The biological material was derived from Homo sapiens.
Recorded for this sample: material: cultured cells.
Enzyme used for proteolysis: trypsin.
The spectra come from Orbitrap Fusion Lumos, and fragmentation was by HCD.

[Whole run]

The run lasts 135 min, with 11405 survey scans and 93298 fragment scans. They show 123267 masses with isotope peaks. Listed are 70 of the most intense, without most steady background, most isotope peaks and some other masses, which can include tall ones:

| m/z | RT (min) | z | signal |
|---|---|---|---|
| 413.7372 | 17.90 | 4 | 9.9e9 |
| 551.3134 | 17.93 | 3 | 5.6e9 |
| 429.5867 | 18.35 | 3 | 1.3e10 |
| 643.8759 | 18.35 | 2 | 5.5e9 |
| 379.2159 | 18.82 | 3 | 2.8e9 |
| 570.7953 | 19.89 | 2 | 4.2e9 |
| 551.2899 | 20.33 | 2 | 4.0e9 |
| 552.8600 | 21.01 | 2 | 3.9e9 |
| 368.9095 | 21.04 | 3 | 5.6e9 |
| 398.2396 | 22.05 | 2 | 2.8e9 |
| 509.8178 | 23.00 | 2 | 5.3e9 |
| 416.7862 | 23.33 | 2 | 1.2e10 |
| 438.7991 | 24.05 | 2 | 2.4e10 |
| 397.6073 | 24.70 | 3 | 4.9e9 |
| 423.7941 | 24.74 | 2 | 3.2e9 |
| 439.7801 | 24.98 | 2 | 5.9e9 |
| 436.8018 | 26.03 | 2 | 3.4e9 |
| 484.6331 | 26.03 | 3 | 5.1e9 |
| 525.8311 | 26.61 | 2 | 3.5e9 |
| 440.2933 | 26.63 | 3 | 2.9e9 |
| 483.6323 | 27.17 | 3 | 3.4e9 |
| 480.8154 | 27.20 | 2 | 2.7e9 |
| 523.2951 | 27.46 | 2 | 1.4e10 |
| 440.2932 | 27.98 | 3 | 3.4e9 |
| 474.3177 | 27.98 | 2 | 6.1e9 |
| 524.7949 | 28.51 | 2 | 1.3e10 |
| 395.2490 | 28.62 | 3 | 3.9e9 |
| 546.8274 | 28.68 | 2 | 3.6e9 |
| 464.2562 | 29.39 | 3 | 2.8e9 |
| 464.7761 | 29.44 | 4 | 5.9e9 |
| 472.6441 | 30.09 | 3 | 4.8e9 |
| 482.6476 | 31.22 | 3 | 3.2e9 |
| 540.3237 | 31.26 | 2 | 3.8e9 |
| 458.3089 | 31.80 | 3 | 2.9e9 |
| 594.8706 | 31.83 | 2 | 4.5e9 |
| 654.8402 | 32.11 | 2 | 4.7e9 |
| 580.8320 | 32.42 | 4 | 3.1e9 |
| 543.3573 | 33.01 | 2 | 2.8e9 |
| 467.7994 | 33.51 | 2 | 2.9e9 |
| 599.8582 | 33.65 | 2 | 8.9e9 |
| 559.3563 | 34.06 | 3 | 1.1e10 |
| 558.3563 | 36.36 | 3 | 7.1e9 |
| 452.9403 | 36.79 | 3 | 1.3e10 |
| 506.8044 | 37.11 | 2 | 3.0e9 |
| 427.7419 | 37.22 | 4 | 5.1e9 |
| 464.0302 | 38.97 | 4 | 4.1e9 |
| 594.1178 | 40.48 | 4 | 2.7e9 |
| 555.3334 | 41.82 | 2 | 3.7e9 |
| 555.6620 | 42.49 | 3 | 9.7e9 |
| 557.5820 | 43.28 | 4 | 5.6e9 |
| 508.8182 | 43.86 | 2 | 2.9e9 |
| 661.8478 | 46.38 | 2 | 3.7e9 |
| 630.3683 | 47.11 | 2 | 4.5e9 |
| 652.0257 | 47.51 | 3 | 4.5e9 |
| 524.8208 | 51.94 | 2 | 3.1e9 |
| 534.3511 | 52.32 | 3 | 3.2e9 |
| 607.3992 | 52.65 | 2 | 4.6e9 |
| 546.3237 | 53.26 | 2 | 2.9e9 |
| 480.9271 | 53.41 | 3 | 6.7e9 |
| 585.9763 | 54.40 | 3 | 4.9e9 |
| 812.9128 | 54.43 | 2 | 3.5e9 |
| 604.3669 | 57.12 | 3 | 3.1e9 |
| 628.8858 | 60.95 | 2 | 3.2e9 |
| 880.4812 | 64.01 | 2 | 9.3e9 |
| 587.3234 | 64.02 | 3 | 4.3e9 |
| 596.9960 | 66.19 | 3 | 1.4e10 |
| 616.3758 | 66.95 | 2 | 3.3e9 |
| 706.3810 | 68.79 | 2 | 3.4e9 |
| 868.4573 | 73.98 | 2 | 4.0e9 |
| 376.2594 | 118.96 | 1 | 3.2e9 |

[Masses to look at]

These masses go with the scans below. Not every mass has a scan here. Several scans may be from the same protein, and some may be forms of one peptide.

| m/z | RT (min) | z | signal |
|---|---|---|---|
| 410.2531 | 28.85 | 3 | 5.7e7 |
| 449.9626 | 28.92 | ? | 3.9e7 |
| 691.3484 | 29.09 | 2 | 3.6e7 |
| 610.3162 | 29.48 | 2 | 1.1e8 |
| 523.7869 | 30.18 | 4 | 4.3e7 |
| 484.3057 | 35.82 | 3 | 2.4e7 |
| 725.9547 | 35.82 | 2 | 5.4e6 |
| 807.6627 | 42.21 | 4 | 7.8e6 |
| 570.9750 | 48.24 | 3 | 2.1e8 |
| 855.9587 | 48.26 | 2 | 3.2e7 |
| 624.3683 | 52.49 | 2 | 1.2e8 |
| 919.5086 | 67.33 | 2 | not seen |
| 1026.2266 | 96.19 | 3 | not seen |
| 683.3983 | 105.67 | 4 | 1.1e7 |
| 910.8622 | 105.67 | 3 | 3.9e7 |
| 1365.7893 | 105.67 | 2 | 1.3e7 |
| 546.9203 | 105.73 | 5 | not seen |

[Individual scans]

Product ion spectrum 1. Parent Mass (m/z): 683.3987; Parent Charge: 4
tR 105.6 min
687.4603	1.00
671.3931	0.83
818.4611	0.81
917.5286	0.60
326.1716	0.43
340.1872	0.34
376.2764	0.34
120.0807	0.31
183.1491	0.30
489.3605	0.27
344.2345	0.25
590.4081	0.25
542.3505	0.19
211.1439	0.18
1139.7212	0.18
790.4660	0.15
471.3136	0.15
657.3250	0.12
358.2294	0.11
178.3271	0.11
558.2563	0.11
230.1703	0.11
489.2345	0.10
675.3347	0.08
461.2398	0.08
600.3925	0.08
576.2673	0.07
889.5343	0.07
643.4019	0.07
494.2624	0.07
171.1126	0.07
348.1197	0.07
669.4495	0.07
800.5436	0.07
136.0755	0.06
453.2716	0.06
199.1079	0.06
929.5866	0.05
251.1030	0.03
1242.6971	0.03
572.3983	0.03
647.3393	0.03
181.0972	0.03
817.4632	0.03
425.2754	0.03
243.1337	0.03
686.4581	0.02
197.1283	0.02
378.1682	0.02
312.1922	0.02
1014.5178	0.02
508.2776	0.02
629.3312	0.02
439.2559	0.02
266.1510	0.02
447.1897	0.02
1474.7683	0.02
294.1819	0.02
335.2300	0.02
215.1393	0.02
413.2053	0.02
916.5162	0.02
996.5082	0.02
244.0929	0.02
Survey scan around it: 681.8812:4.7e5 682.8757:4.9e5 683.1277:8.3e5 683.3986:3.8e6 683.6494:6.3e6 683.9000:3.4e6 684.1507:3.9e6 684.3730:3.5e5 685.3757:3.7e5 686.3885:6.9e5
Fragment annotation:
376.28  y1 +K(tmt)
489.36  y2 +I
590.41  y3 +T
687.46  y4 +P
344.23  y4(2+)
800.54  y5 +I
929.59  y6 +E
1139.72  y8 +PI
358.23  b1 +(tmt)-Q
471.31  b2 +L
542.35  b3 +A
671.39  b4 +E
818.46  b5 +F
917.53  b6 +V
1242.70  b9 +PLD
572.40  y3-18
669.45  y4-18
335.23  y4-18(2+)
1474.77  b11-18
643.40  a4
790.47  a5
889.53  a6
171.11  int PT-28
181.10  int PT-18
183.15  int PL-28
197.13  int VP
199.11  int PT
211.14  int PL
215.14  int TI
243.13  int IE
251.10  int YS
294.18  int IPT-18
312.19  int IPT
326.17  int PLD
340.19  int PIE
425.28  int IPTI
439.26  int VPIE
453.27  int PIEI
461.24  int LAEF
489.23  int PLDY
576.27  int PLDYS
675.33  int PLDYSV
120.08  immonium F
136.08  immonium Y
230.17  whole tag
ID: (tmt)-QLAEFVPLDYSVPIEIPTIK(tmt) (0.99)

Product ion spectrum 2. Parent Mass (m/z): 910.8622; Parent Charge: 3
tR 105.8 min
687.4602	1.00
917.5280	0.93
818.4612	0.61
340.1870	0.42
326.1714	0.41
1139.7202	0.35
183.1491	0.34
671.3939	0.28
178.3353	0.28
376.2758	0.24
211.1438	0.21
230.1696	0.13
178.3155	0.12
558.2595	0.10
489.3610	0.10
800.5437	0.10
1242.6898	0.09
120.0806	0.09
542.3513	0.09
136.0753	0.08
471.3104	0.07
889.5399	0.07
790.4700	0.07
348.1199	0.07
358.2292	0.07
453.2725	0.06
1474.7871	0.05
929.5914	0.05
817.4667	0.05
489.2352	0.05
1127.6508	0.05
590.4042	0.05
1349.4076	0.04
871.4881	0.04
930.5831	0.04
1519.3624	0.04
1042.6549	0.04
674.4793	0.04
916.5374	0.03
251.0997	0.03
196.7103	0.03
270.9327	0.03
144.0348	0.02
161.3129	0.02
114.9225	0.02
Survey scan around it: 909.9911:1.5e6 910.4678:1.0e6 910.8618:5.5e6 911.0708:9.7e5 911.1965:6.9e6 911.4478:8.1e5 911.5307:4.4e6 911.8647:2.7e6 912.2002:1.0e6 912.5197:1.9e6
The same neutral mass as scan 1, in a different charge state and at about the same time. Recurring here: scan 1's b9, y1, y2, y3, y4, y5, y6 and y8.
Fragment annotation:
376.28  y1 +K(tmt)
489.36  y2 +I
590.40  y3 +T
687.46  y4 +P
800.54  y5 +I
929.59  y6 +E
1042.65  y7 +I
1139.72  y8 +P
358.23  b1 +(tmt)-Q
471.31  b2 +L
542.35  b3 +A
671.39  b4 +E
818.46  b5 +F
917.53  b6 +V
1127.65  b8 +PL
1242.69  b9 +D
1474.79  b11-18
790.47  a5
889.54  a6
183.15  int PL-28
211.14  int PL
326.17  int PLD
340.19  int PIE
453.27  int PIEI
489.24  int PLDY
120.08  immonium F
136.08  immonium Y
230.17  whole tag
ID: (tmt)-QLAEFVPLDYSVPIEIPTIK(tmt) (0.99)

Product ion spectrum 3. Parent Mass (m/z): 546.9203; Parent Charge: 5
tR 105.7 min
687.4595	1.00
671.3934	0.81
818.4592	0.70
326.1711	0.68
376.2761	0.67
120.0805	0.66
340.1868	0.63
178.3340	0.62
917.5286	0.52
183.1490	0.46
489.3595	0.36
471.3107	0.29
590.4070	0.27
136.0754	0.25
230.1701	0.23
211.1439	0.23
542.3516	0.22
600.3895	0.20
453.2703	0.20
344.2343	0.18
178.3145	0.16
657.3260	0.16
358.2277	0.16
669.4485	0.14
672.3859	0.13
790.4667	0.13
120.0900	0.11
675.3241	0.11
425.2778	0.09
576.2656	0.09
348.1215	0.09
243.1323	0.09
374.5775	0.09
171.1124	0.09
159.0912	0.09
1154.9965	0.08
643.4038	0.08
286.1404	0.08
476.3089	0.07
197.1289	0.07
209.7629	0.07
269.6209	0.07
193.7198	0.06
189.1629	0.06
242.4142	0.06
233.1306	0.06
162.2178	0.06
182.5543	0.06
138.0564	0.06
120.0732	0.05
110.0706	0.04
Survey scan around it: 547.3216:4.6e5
Same neutral mass as scan 2, at another charge and at about the same time. Shared peaks include scan 2's b3, b4, b5, b6, y1, y2, y3 and y4.
Fragment annotation:
376.28  y1 +K(tmt)
489.36  y2 +I
590.41  y3 +T
687.46  y4 +P
344.23  y4(2+)
358.23  b1 +(tmt)-Q
471.31  b2 +L
542.35  b3 +A
671.39  b4 +E
818.46  b5 +F
917.53  b6 +V
669.45  y4-18
790.47  a5
183.15  int PL-28
197.13  int VP
211.14  int PL
243.13  int IE
326.17  int PLD
340.19  int PIE
425.28  int IPTI
453.27  int PIEI
576.27  int PLDYS
120.08  immonium F
136.08  immonium Y
230.17  whole tag
ID: (tmt)-QLAEFVPLDYSVPIEIPTIK(tmt) (0.99)

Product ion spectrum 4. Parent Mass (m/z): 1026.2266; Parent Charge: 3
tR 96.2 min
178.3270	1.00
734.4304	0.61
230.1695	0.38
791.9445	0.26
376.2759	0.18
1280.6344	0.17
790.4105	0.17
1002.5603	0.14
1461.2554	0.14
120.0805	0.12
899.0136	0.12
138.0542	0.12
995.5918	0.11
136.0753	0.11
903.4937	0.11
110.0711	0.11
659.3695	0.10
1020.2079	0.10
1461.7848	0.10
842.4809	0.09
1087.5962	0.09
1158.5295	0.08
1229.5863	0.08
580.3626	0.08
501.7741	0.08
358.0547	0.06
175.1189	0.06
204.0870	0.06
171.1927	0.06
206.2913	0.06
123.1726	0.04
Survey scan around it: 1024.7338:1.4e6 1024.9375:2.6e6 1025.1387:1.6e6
Fragment annotation:
376.28  y1 +K(tmt)
734.43  y9(2+)
791.94  y10(2+) +N(deam)
842.48  y11(2+) +T
899.01  y12(2+) +I
1087.60  y15(2+) +VYD
659.37  b5
790.41  b6 +M
903.49  b7 +L
1002.56  b8 +V
1280.63  b10 +YD
1020.21  precursor-18(3+)
120.08  immonium F
136.08  immonium Y
230.17  whole tag
ID: (tmt)-GAMGIMLVYDITN(deam)GK(tmt)SFENISK(tmt) (0.85)

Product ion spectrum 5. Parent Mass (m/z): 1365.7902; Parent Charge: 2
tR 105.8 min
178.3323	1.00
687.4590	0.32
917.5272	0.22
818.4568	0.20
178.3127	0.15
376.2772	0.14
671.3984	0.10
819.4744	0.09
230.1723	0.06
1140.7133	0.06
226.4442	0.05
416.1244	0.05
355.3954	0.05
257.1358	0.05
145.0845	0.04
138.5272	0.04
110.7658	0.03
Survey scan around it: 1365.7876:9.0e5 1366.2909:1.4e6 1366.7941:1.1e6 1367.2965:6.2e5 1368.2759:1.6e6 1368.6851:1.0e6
The same neutral mass as scan 1, at another charge and at about the same time. Shared peaks include that scan's b4, b5, b6, y1 and y4.
Fragment annotation:
376.28  y1 +K(tmt)
687.46  y4 +PTI
671.40  b4
818.46  b5 +F
917.53  b6 +V
ID: (tmt)-QLAEFVPLDYSVPIEIPTIK(tmt) (0.90)

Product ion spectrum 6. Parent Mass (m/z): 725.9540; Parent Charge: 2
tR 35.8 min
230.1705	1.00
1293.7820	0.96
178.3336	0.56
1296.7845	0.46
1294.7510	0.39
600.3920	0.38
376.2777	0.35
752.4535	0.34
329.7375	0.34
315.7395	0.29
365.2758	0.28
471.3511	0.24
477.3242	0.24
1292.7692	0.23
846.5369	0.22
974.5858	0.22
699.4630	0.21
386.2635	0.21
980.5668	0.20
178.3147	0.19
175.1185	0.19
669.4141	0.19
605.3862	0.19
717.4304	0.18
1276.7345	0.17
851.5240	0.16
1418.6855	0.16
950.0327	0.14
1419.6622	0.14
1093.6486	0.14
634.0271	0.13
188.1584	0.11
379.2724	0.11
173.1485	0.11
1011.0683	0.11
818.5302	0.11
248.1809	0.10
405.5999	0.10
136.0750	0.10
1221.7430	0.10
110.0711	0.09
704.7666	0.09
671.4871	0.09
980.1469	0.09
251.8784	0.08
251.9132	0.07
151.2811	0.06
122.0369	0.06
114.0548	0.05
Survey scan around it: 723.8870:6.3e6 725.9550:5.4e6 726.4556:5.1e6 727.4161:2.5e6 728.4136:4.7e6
Fragment annotation:
376.28  y1 +K(tmt)
477.32  y2 +T
605.39  y3 +Q
752.45  y4 +F
851.52  y5 +V
980.57  y6 +E
669.41  y7(2+) +K(tmt)
471.35  b2 +LK(tmt)
600.39  b3 +E
699.46  b4 +V
846.54  b5 +F
974.59  b6 +Q
230.17  whole tag
ID: LK(tmt)EVFQTK(tmt) (0.99)

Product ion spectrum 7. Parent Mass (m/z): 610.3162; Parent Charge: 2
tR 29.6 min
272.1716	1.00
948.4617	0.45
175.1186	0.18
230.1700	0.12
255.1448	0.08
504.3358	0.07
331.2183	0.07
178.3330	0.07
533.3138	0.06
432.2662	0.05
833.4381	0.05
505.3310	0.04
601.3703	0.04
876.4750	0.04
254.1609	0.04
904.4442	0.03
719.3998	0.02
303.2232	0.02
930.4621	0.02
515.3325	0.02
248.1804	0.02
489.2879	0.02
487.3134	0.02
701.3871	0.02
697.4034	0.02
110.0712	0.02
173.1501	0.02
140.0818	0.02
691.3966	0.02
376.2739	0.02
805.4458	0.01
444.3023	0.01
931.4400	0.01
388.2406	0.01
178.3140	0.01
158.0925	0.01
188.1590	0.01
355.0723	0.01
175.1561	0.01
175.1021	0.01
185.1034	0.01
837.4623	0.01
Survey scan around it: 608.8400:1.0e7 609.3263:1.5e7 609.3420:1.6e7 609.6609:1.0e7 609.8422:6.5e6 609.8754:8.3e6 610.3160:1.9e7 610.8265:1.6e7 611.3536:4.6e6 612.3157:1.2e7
Fragment annotation:
175.12  y1 +R
272.17  y2 +P
331.22  b1 +(tmt)-T
432.27  b2 +T
533.31  b3 +T
719.40  b4 +W
833.44  b5 +N
948.46  b6 +D
158.09  y1-17
254.16  y2-18
255.14  y2-17
701.39  b4-18
930.46  b6-18
931.44  b6-17
303.22  a1
691.40  a4
805.45  a5
230.17  whole tag
ID: (tmt)-TTTWNDPR (0.99)

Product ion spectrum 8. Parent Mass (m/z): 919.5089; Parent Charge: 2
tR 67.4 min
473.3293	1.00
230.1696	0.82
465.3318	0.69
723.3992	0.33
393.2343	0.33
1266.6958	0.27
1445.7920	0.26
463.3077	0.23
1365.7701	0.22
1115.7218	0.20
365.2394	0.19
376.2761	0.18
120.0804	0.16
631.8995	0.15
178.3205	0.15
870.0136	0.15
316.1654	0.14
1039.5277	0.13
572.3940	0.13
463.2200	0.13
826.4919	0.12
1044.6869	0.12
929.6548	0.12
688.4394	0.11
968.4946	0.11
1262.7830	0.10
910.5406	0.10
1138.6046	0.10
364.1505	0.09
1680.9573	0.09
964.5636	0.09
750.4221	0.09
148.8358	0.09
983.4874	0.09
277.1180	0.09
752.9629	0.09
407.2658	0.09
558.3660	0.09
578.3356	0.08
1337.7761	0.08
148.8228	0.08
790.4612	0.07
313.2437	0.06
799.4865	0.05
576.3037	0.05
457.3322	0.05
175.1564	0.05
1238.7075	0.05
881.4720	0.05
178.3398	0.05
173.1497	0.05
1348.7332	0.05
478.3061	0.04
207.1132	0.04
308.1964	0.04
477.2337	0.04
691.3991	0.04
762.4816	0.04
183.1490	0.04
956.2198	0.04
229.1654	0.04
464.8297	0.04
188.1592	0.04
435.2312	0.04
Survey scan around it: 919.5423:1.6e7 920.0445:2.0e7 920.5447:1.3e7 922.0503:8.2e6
Fragment annotation:
376.28  y1 +K(tmt)
463.31  y2 +S
578.34  y3 +D
750.42  y5 +TA
968.49  y7 +SM
1039.53  y8 +A
1138.60  y9 +V
1348.73  y11 +PI
1445.79  y12 +P
723.40  y12(2+)
393.23  b1 +(tmt)-Y
799.49  b5
365.24  a1
308.20  int PPI
407.27  int PPIV
478.31  int PPIVA
230.17  whole tag
ID: (tmt)-YPPIVASMTADSK(tmt) (0.99)

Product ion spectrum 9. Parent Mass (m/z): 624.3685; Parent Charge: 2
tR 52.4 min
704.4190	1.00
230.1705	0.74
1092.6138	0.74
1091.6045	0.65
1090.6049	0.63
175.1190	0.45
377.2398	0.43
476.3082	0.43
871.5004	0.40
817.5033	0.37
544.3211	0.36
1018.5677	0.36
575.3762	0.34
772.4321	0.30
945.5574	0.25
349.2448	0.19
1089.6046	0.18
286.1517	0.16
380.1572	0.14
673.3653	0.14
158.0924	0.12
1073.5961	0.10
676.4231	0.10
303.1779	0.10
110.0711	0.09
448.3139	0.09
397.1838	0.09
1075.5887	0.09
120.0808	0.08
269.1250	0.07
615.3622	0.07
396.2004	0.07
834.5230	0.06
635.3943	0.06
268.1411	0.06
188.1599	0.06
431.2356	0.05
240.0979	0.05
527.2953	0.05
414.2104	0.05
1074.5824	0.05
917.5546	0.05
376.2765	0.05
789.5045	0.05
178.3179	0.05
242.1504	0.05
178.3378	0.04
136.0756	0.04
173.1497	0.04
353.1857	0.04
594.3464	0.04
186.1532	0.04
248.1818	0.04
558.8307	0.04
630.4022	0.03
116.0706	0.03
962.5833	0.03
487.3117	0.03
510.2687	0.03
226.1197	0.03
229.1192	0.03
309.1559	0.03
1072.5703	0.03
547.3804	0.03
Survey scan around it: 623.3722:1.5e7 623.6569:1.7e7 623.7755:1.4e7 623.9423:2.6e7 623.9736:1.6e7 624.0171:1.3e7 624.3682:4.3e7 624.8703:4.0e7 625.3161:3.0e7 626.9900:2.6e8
Fragment annotation:
175.12  y1 +R
303.18  y2 +Q
431.24  y3 +Q
544.32  y4 +L
673.37  y5 +E
772.43  y6 +V
871.50  y7 +V
377.24  b1 +(tmt)-F
476.31  b2 +V
575.38  b3 +V
704.42  b4 +E
817.50  b5 +L
945.56  b6 +Q
158.09  y1-17
286.15  y2-17
414.21  y3-17
527.30  y4-17
349.24  a1
448.31  a2
547.38  a3
676.42  a4
789.50  a5
615.36  precursor-18(2+)
229.12  int VE
242.15  int LQ
120.08  immonium F
230.17  whole tag
ID: (tmt)-FVVELQQR (0.99)

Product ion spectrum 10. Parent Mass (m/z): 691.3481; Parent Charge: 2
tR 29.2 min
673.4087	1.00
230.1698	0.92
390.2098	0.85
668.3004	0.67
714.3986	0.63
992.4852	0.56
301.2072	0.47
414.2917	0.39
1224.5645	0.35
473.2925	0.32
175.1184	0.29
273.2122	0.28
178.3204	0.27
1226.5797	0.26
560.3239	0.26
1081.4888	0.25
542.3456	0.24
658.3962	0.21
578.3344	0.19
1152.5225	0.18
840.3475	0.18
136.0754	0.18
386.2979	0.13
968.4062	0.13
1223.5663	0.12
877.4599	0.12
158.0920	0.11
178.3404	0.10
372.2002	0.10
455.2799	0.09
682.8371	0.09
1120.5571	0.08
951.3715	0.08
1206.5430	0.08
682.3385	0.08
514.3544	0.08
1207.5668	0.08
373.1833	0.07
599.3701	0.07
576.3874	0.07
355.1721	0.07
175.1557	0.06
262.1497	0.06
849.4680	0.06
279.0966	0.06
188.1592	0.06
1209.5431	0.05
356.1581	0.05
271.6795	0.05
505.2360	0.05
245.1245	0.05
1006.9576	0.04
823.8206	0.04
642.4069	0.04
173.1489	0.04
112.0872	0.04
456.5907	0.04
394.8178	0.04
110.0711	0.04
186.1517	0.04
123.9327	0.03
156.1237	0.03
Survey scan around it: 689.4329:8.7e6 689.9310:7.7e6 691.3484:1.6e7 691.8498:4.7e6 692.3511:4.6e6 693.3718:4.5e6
Fragment annotation:
175.12  y1 +R
262.15  y2 +S
390.21  y3 +Q
505.24  y4 +D
668.30  y5 +Y
840.35  y7 +GD
968.41  y8 +Q
1081.49  y9 +L
301.21  b1 +(tmt)-A
414.29  b2 +L
542.35  b3 +Q
599.37  b4 +G
714.40  b5 +D
877.46  b6 +Y
992.49  b7 +D
1120.56  b8 +Q
1207.57  b9 +S
158.09  y1-17
245.12  y2-17
372.20  y3-18
373.18  y3-17
951.37  y8-17
273.21  a1
386.30  a2
514.35  a3
849.47  a6
682.34  precursor-18(2+)
682.84  precursor-17(2+)
279.10  int DY
112.09  immonium R-17
136.08  immonium Y
230.17  whole tag
ID: (tmt)-ALQGDYDQSR (0.99)

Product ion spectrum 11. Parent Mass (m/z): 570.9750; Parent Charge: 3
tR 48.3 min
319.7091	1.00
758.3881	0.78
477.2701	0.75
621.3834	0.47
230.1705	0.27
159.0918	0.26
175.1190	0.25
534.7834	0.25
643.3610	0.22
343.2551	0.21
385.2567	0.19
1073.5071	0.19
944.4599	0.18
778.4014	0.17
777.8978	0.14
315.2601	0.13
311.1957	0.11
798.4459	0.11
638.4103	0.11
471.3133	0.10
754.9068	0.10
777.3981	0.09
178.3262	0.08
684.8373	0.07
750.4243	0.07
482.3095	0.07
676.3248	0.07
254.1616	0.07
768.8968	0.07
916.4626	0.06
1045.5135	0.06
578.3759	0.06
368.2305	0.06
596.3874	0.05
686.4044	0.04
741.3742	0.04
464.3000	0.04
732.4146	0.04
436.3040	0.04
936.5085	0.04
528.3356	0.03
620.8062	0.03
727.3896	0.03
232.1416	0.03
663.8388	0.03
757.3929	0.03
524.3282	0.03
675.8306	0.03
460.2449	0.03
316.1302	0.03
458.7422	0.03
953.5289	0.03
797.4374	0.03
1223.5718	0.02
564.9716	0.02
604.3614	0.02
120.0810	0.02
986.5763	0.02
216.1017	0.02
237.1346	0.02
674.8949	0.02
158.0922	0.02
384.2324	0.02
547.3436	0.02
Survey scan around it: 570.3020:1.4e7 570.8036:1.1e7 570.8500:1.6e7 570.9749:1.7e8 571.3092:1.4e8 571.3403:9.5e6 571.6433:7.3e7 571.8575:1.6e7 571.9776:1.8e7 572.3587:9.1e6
Fragment annotation:
175.12  y1 +R
385.26  y3 +PL
638.41  y5 +PR
319.71  y5(2+)
384.23  y6(2+) +E
953.53  y7 +W
477.27  y7(2+)
534.78  y8(2+) +D
620.81  y10(2+) +GD
684.84  y11(2+) +Q
343.26  b1 +(tmt)-I
471.31  b2 +Q
528.34  b3 +G
643.36  b4 +D
758.39  b5 +D
944.46  b6 +W
1073.51  b7 +E
663.84  b9(2+) +PR
158.09  y1-17
368.23  y3-17
524.33  y4-17
621.38  y5-17
311.20  y5-17(2+)
750.42  y6-17
936.51  y7-17
1223.57  y10-17
675.83  y11-18(2+)
676.32  y11-17(2+)
315.26  a1
1045.51  a7
564.97  precursor-18(3+)
254.16  int PR
316.13  int WE
464.30  int PRPL
159.09  immonium W
230.17  whole tag
ID: (tmt)-IQGDDWEPRPLR (0.99)

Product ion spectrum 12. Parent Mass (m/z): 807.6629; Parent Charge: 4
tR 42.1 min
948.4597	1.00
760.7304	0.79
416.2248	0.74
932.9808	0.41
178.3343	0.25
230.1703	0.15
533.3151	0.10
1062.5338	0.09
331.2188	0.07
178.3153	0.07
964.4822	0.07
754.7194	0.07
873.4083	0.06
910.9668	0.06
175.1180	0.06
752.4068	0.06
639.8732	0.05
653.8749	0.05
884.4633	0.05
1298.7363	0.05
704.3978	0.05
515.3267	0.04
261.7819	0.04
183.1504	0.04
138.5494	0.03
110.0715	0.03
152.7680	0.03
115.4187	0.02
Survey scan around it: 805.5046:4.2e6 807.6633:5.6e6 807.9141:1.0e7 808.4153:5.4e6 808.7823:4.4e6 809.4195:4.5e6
Against scan 7, this peptide measures about 2008.00 Da heavier. Shared peaks include scan 7's b1, b3, b6 and y1.
Fragment annotation:
175.12  y1 +R
416.22  y4 +GPS
873.41  y9
964.48  y17(2+)
760.73  y20(3+) +PRV
331.22  b1 +(tmt)-T
533.32  b3 +TT
948.46  b6 +WND
230.17  whole tag
ID: (tmt)-TTTWNDPRVPSEGPK(tmt)ETPSSAN(deam)GPSR (0.90)

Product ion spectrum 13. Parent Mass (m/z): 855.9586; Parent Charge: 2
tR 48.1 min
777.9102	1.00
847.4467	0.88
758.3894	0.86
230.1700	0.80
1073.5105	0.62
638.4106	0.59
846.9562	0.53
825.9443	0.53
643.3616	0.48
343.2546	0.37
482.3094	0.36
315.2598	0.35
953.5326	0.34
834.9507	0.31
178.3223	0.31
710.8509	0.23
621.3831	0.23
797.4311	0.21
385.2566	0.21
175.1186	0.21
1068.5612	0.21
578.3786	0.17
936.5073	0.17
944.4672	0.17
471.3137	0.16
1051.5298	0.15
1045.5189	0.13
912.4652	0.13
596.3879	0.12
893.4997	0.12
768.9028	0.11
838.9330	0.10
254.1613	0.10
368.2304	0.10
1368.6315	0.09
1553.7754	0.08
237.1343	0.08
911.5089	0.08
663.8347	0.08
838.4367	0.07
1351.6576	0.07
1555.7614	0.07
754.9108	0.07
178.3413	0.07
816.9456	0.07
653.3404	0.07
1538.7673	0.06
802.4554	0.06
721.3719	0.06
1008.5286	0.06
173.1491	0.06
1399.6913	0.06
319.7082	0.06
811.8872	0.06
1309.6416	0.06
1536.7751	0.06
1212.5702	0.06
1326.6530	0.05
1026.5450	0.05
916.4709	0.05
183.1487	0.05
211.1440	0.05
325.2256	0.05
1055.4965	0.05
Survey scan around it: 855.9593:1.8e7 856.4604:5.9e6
The same neutral mass as scan 11, at another charge and at about the same time. Recurring here: scan 11's b5, b6, b7, b9(2+), y1, y3, y5 and y7.
Fragment annotation:
175.12  y1 +R
385.26  y3 +PL
638.41  y5 +PR
953.53  y7 +WE
1068.56  y8 +D
343.25  b1 +(tmt)-I
471.31  b2 +Q
643.36  b4 +GD
758.39  b5 +D
944.47  b6 +W
1073.51  b7 +E
1326.65  b9 +PR
663.83  b9(2+)
768.90  b11(2+) +PL
368.23  y3-17
621.38  y5-17
936.51  y7-17
1051.53  y8-17
1055.50  b7-18
1309.64  b9-17
315.26  a1
916.47  a6
1045.52  a7
846.96  precursor-18(2+)
847.45  precursor-17(2+)
183.15  int PL-28
211.14  int PL
254.16  int PR
230.17  whole tag
ID: (tmt)-IQGDDWEPRPLR (0.99)

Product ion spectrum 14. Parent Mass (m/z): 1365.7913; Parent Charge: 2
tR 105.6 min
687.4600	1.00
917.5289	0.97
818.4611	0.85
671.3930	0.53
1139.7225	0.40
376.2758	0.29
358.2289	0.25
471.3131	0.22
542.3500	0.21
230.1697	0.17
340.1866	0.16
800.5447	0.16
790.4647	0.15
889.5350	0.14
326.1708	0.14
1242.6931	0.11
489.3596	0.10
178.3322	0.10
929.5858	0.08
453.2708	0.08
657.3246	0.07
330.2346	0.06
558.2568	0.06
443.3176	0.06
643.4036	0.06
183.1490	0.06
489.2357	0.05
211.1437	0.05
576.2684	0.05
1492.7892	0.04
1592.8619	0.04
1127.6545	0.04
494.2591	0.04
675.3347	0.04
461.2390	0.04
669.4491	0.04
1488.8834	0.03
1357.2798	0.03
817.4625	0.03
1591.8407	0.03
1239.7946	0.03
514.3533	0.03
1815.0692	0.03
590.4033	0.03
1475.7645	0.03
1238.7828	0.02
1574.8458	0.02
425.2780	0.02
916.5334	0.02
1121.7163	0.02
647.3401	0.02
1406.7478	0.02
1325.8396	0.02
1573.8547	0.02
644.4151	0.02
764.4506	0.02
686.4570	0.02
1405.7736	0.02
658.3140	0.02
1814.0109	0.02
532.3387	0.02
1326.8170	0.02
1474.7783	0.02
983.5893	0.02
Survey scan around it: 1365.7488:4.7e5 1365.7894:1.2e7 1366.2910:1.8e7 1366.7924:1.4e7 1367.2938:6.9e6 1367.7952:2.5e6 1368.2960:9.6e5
Same precursor as scan 5 and at about the same time. Shared peaks include scan 5's b4, b5, b6, y1 and y4.
Fragment annotation:
376.28  y1 +K(tmt)
489.36  y2 +I
590.40  y3 +T
687.46  y4 +P
800.54  y5 +I
929.59  y6 +E
1139.72  y8 +PI
1238.78  y9 +V
1488.88  y11 +YS
358.23  b1 +(tmt)-Q
471.31  b2 +L
542.35  b3 +A
671.39  b4 +E
818.46  b5 +F
917.53  b6 +V
1242.69  b9 +PLD
1492.79  b11 +YS
669.45  y4-18
1121.72  y8-18
1474.78  b11-18
1475.76  b11-17
1573.85  b12-18
330.23  a1
443.32  a2
514.35  a3
790.46  a5
889.54  a6
1357.28  precursor-17(2+)
183.15  int PL-28
211.14  int PL
326.17  int PLD
340.19  int PIE
425.28  int IPTI
453.27  int PIEI
461.24  int LAEF
489.24  int PLDY
576.27  int PLDYS
675.33  int PLDYSV
230.17  whole tag
1239.79  y9 13C
1574.85  b12-18 13C
ID: (tmt)-QLAEFVPLDYSVPIEIPTIK(tmt) (0.99)

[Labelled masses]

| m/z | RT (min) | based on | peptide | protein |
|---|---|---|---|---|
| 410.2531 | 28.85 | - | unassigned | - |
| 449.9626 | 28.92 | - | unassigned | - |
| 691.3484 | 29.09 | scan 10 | (tmt)-ALQGDYDQSR | MAD1L1 |
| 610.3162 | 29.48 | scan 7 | (tmt)-TTTWNDPR | BAG3 |
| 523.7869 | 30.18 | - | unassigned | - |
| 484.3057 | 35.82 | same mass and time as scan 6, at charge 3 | LK(tmt)EVFQTK(tmt) | MAD1L1 |
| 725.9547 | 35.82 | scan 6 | LK(tmt)EVFQTK(tmt) | MAD1L1 |
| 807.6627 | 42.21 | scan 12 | (tmt)-TTTWNDPRVPSEGPK(tmt)ETPSSAN(deam)GPSR | BAG3 |
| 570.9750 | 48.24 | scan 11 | (tmt)-IQGDDWEPRPLR | BAG3 |
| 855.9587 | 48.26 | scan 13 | (tmt)-IQGDDWEPRPLR | BAG3 |
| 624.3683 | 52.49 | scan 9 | (tmt)-FVVELQQR | MAD1L1 |
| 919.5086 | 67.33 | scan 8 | (tmt)-YPPIVASMTADSK(tmt) | MRPS30 |
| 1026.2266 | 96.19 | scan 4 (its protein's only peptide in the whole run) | (tmt)-GAMGIMLVYDITN(deam)GK(tmt)SFENISK(tmt) | RAB10 (rests on one peptide) |
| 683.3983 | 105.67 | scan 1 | (tmt)-QLAEFVPLDYSVPIEIPTIK(tmt) | MRPS30 |
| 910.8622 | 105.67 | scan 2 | (tmt)-QLAEFVPLDYSVPIEIPTIK(tmt) | MRPS30 |
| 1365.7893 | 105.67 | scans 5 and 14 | (tmt)-QLAEFVPLDYSVPIEIPTIK(tmt) | MRPS30 |
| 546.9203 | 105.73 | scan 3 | (tmt)-QLAEFVPLDYSVPIEIPTIK(tmt) | MRPS30 |

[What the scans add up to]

- Scans 1, 2, 3, 5, 8 and 14: 2 peptides of Large ribosomal subunit protein mL65 (MRPS30, Q9NP92). These scans cover residues 44-56 and 246-265 of its 439 residues.
- Scans 6, 9 and 10: 3 peptides of Mitotic spindle assembly checkpoint protein MAD1 (MAD1L1, Q9Y6D9). These scans cover residues 337-344, 530-539 and 618-625 of its 718 residues.
- Scans 7, 11, 12 and 13: 3 peptides of BAG family molecular chaperone regulator 3 (BAG3, O95817). These scans cover residues 46-71 and 250-261 of its 575 residues.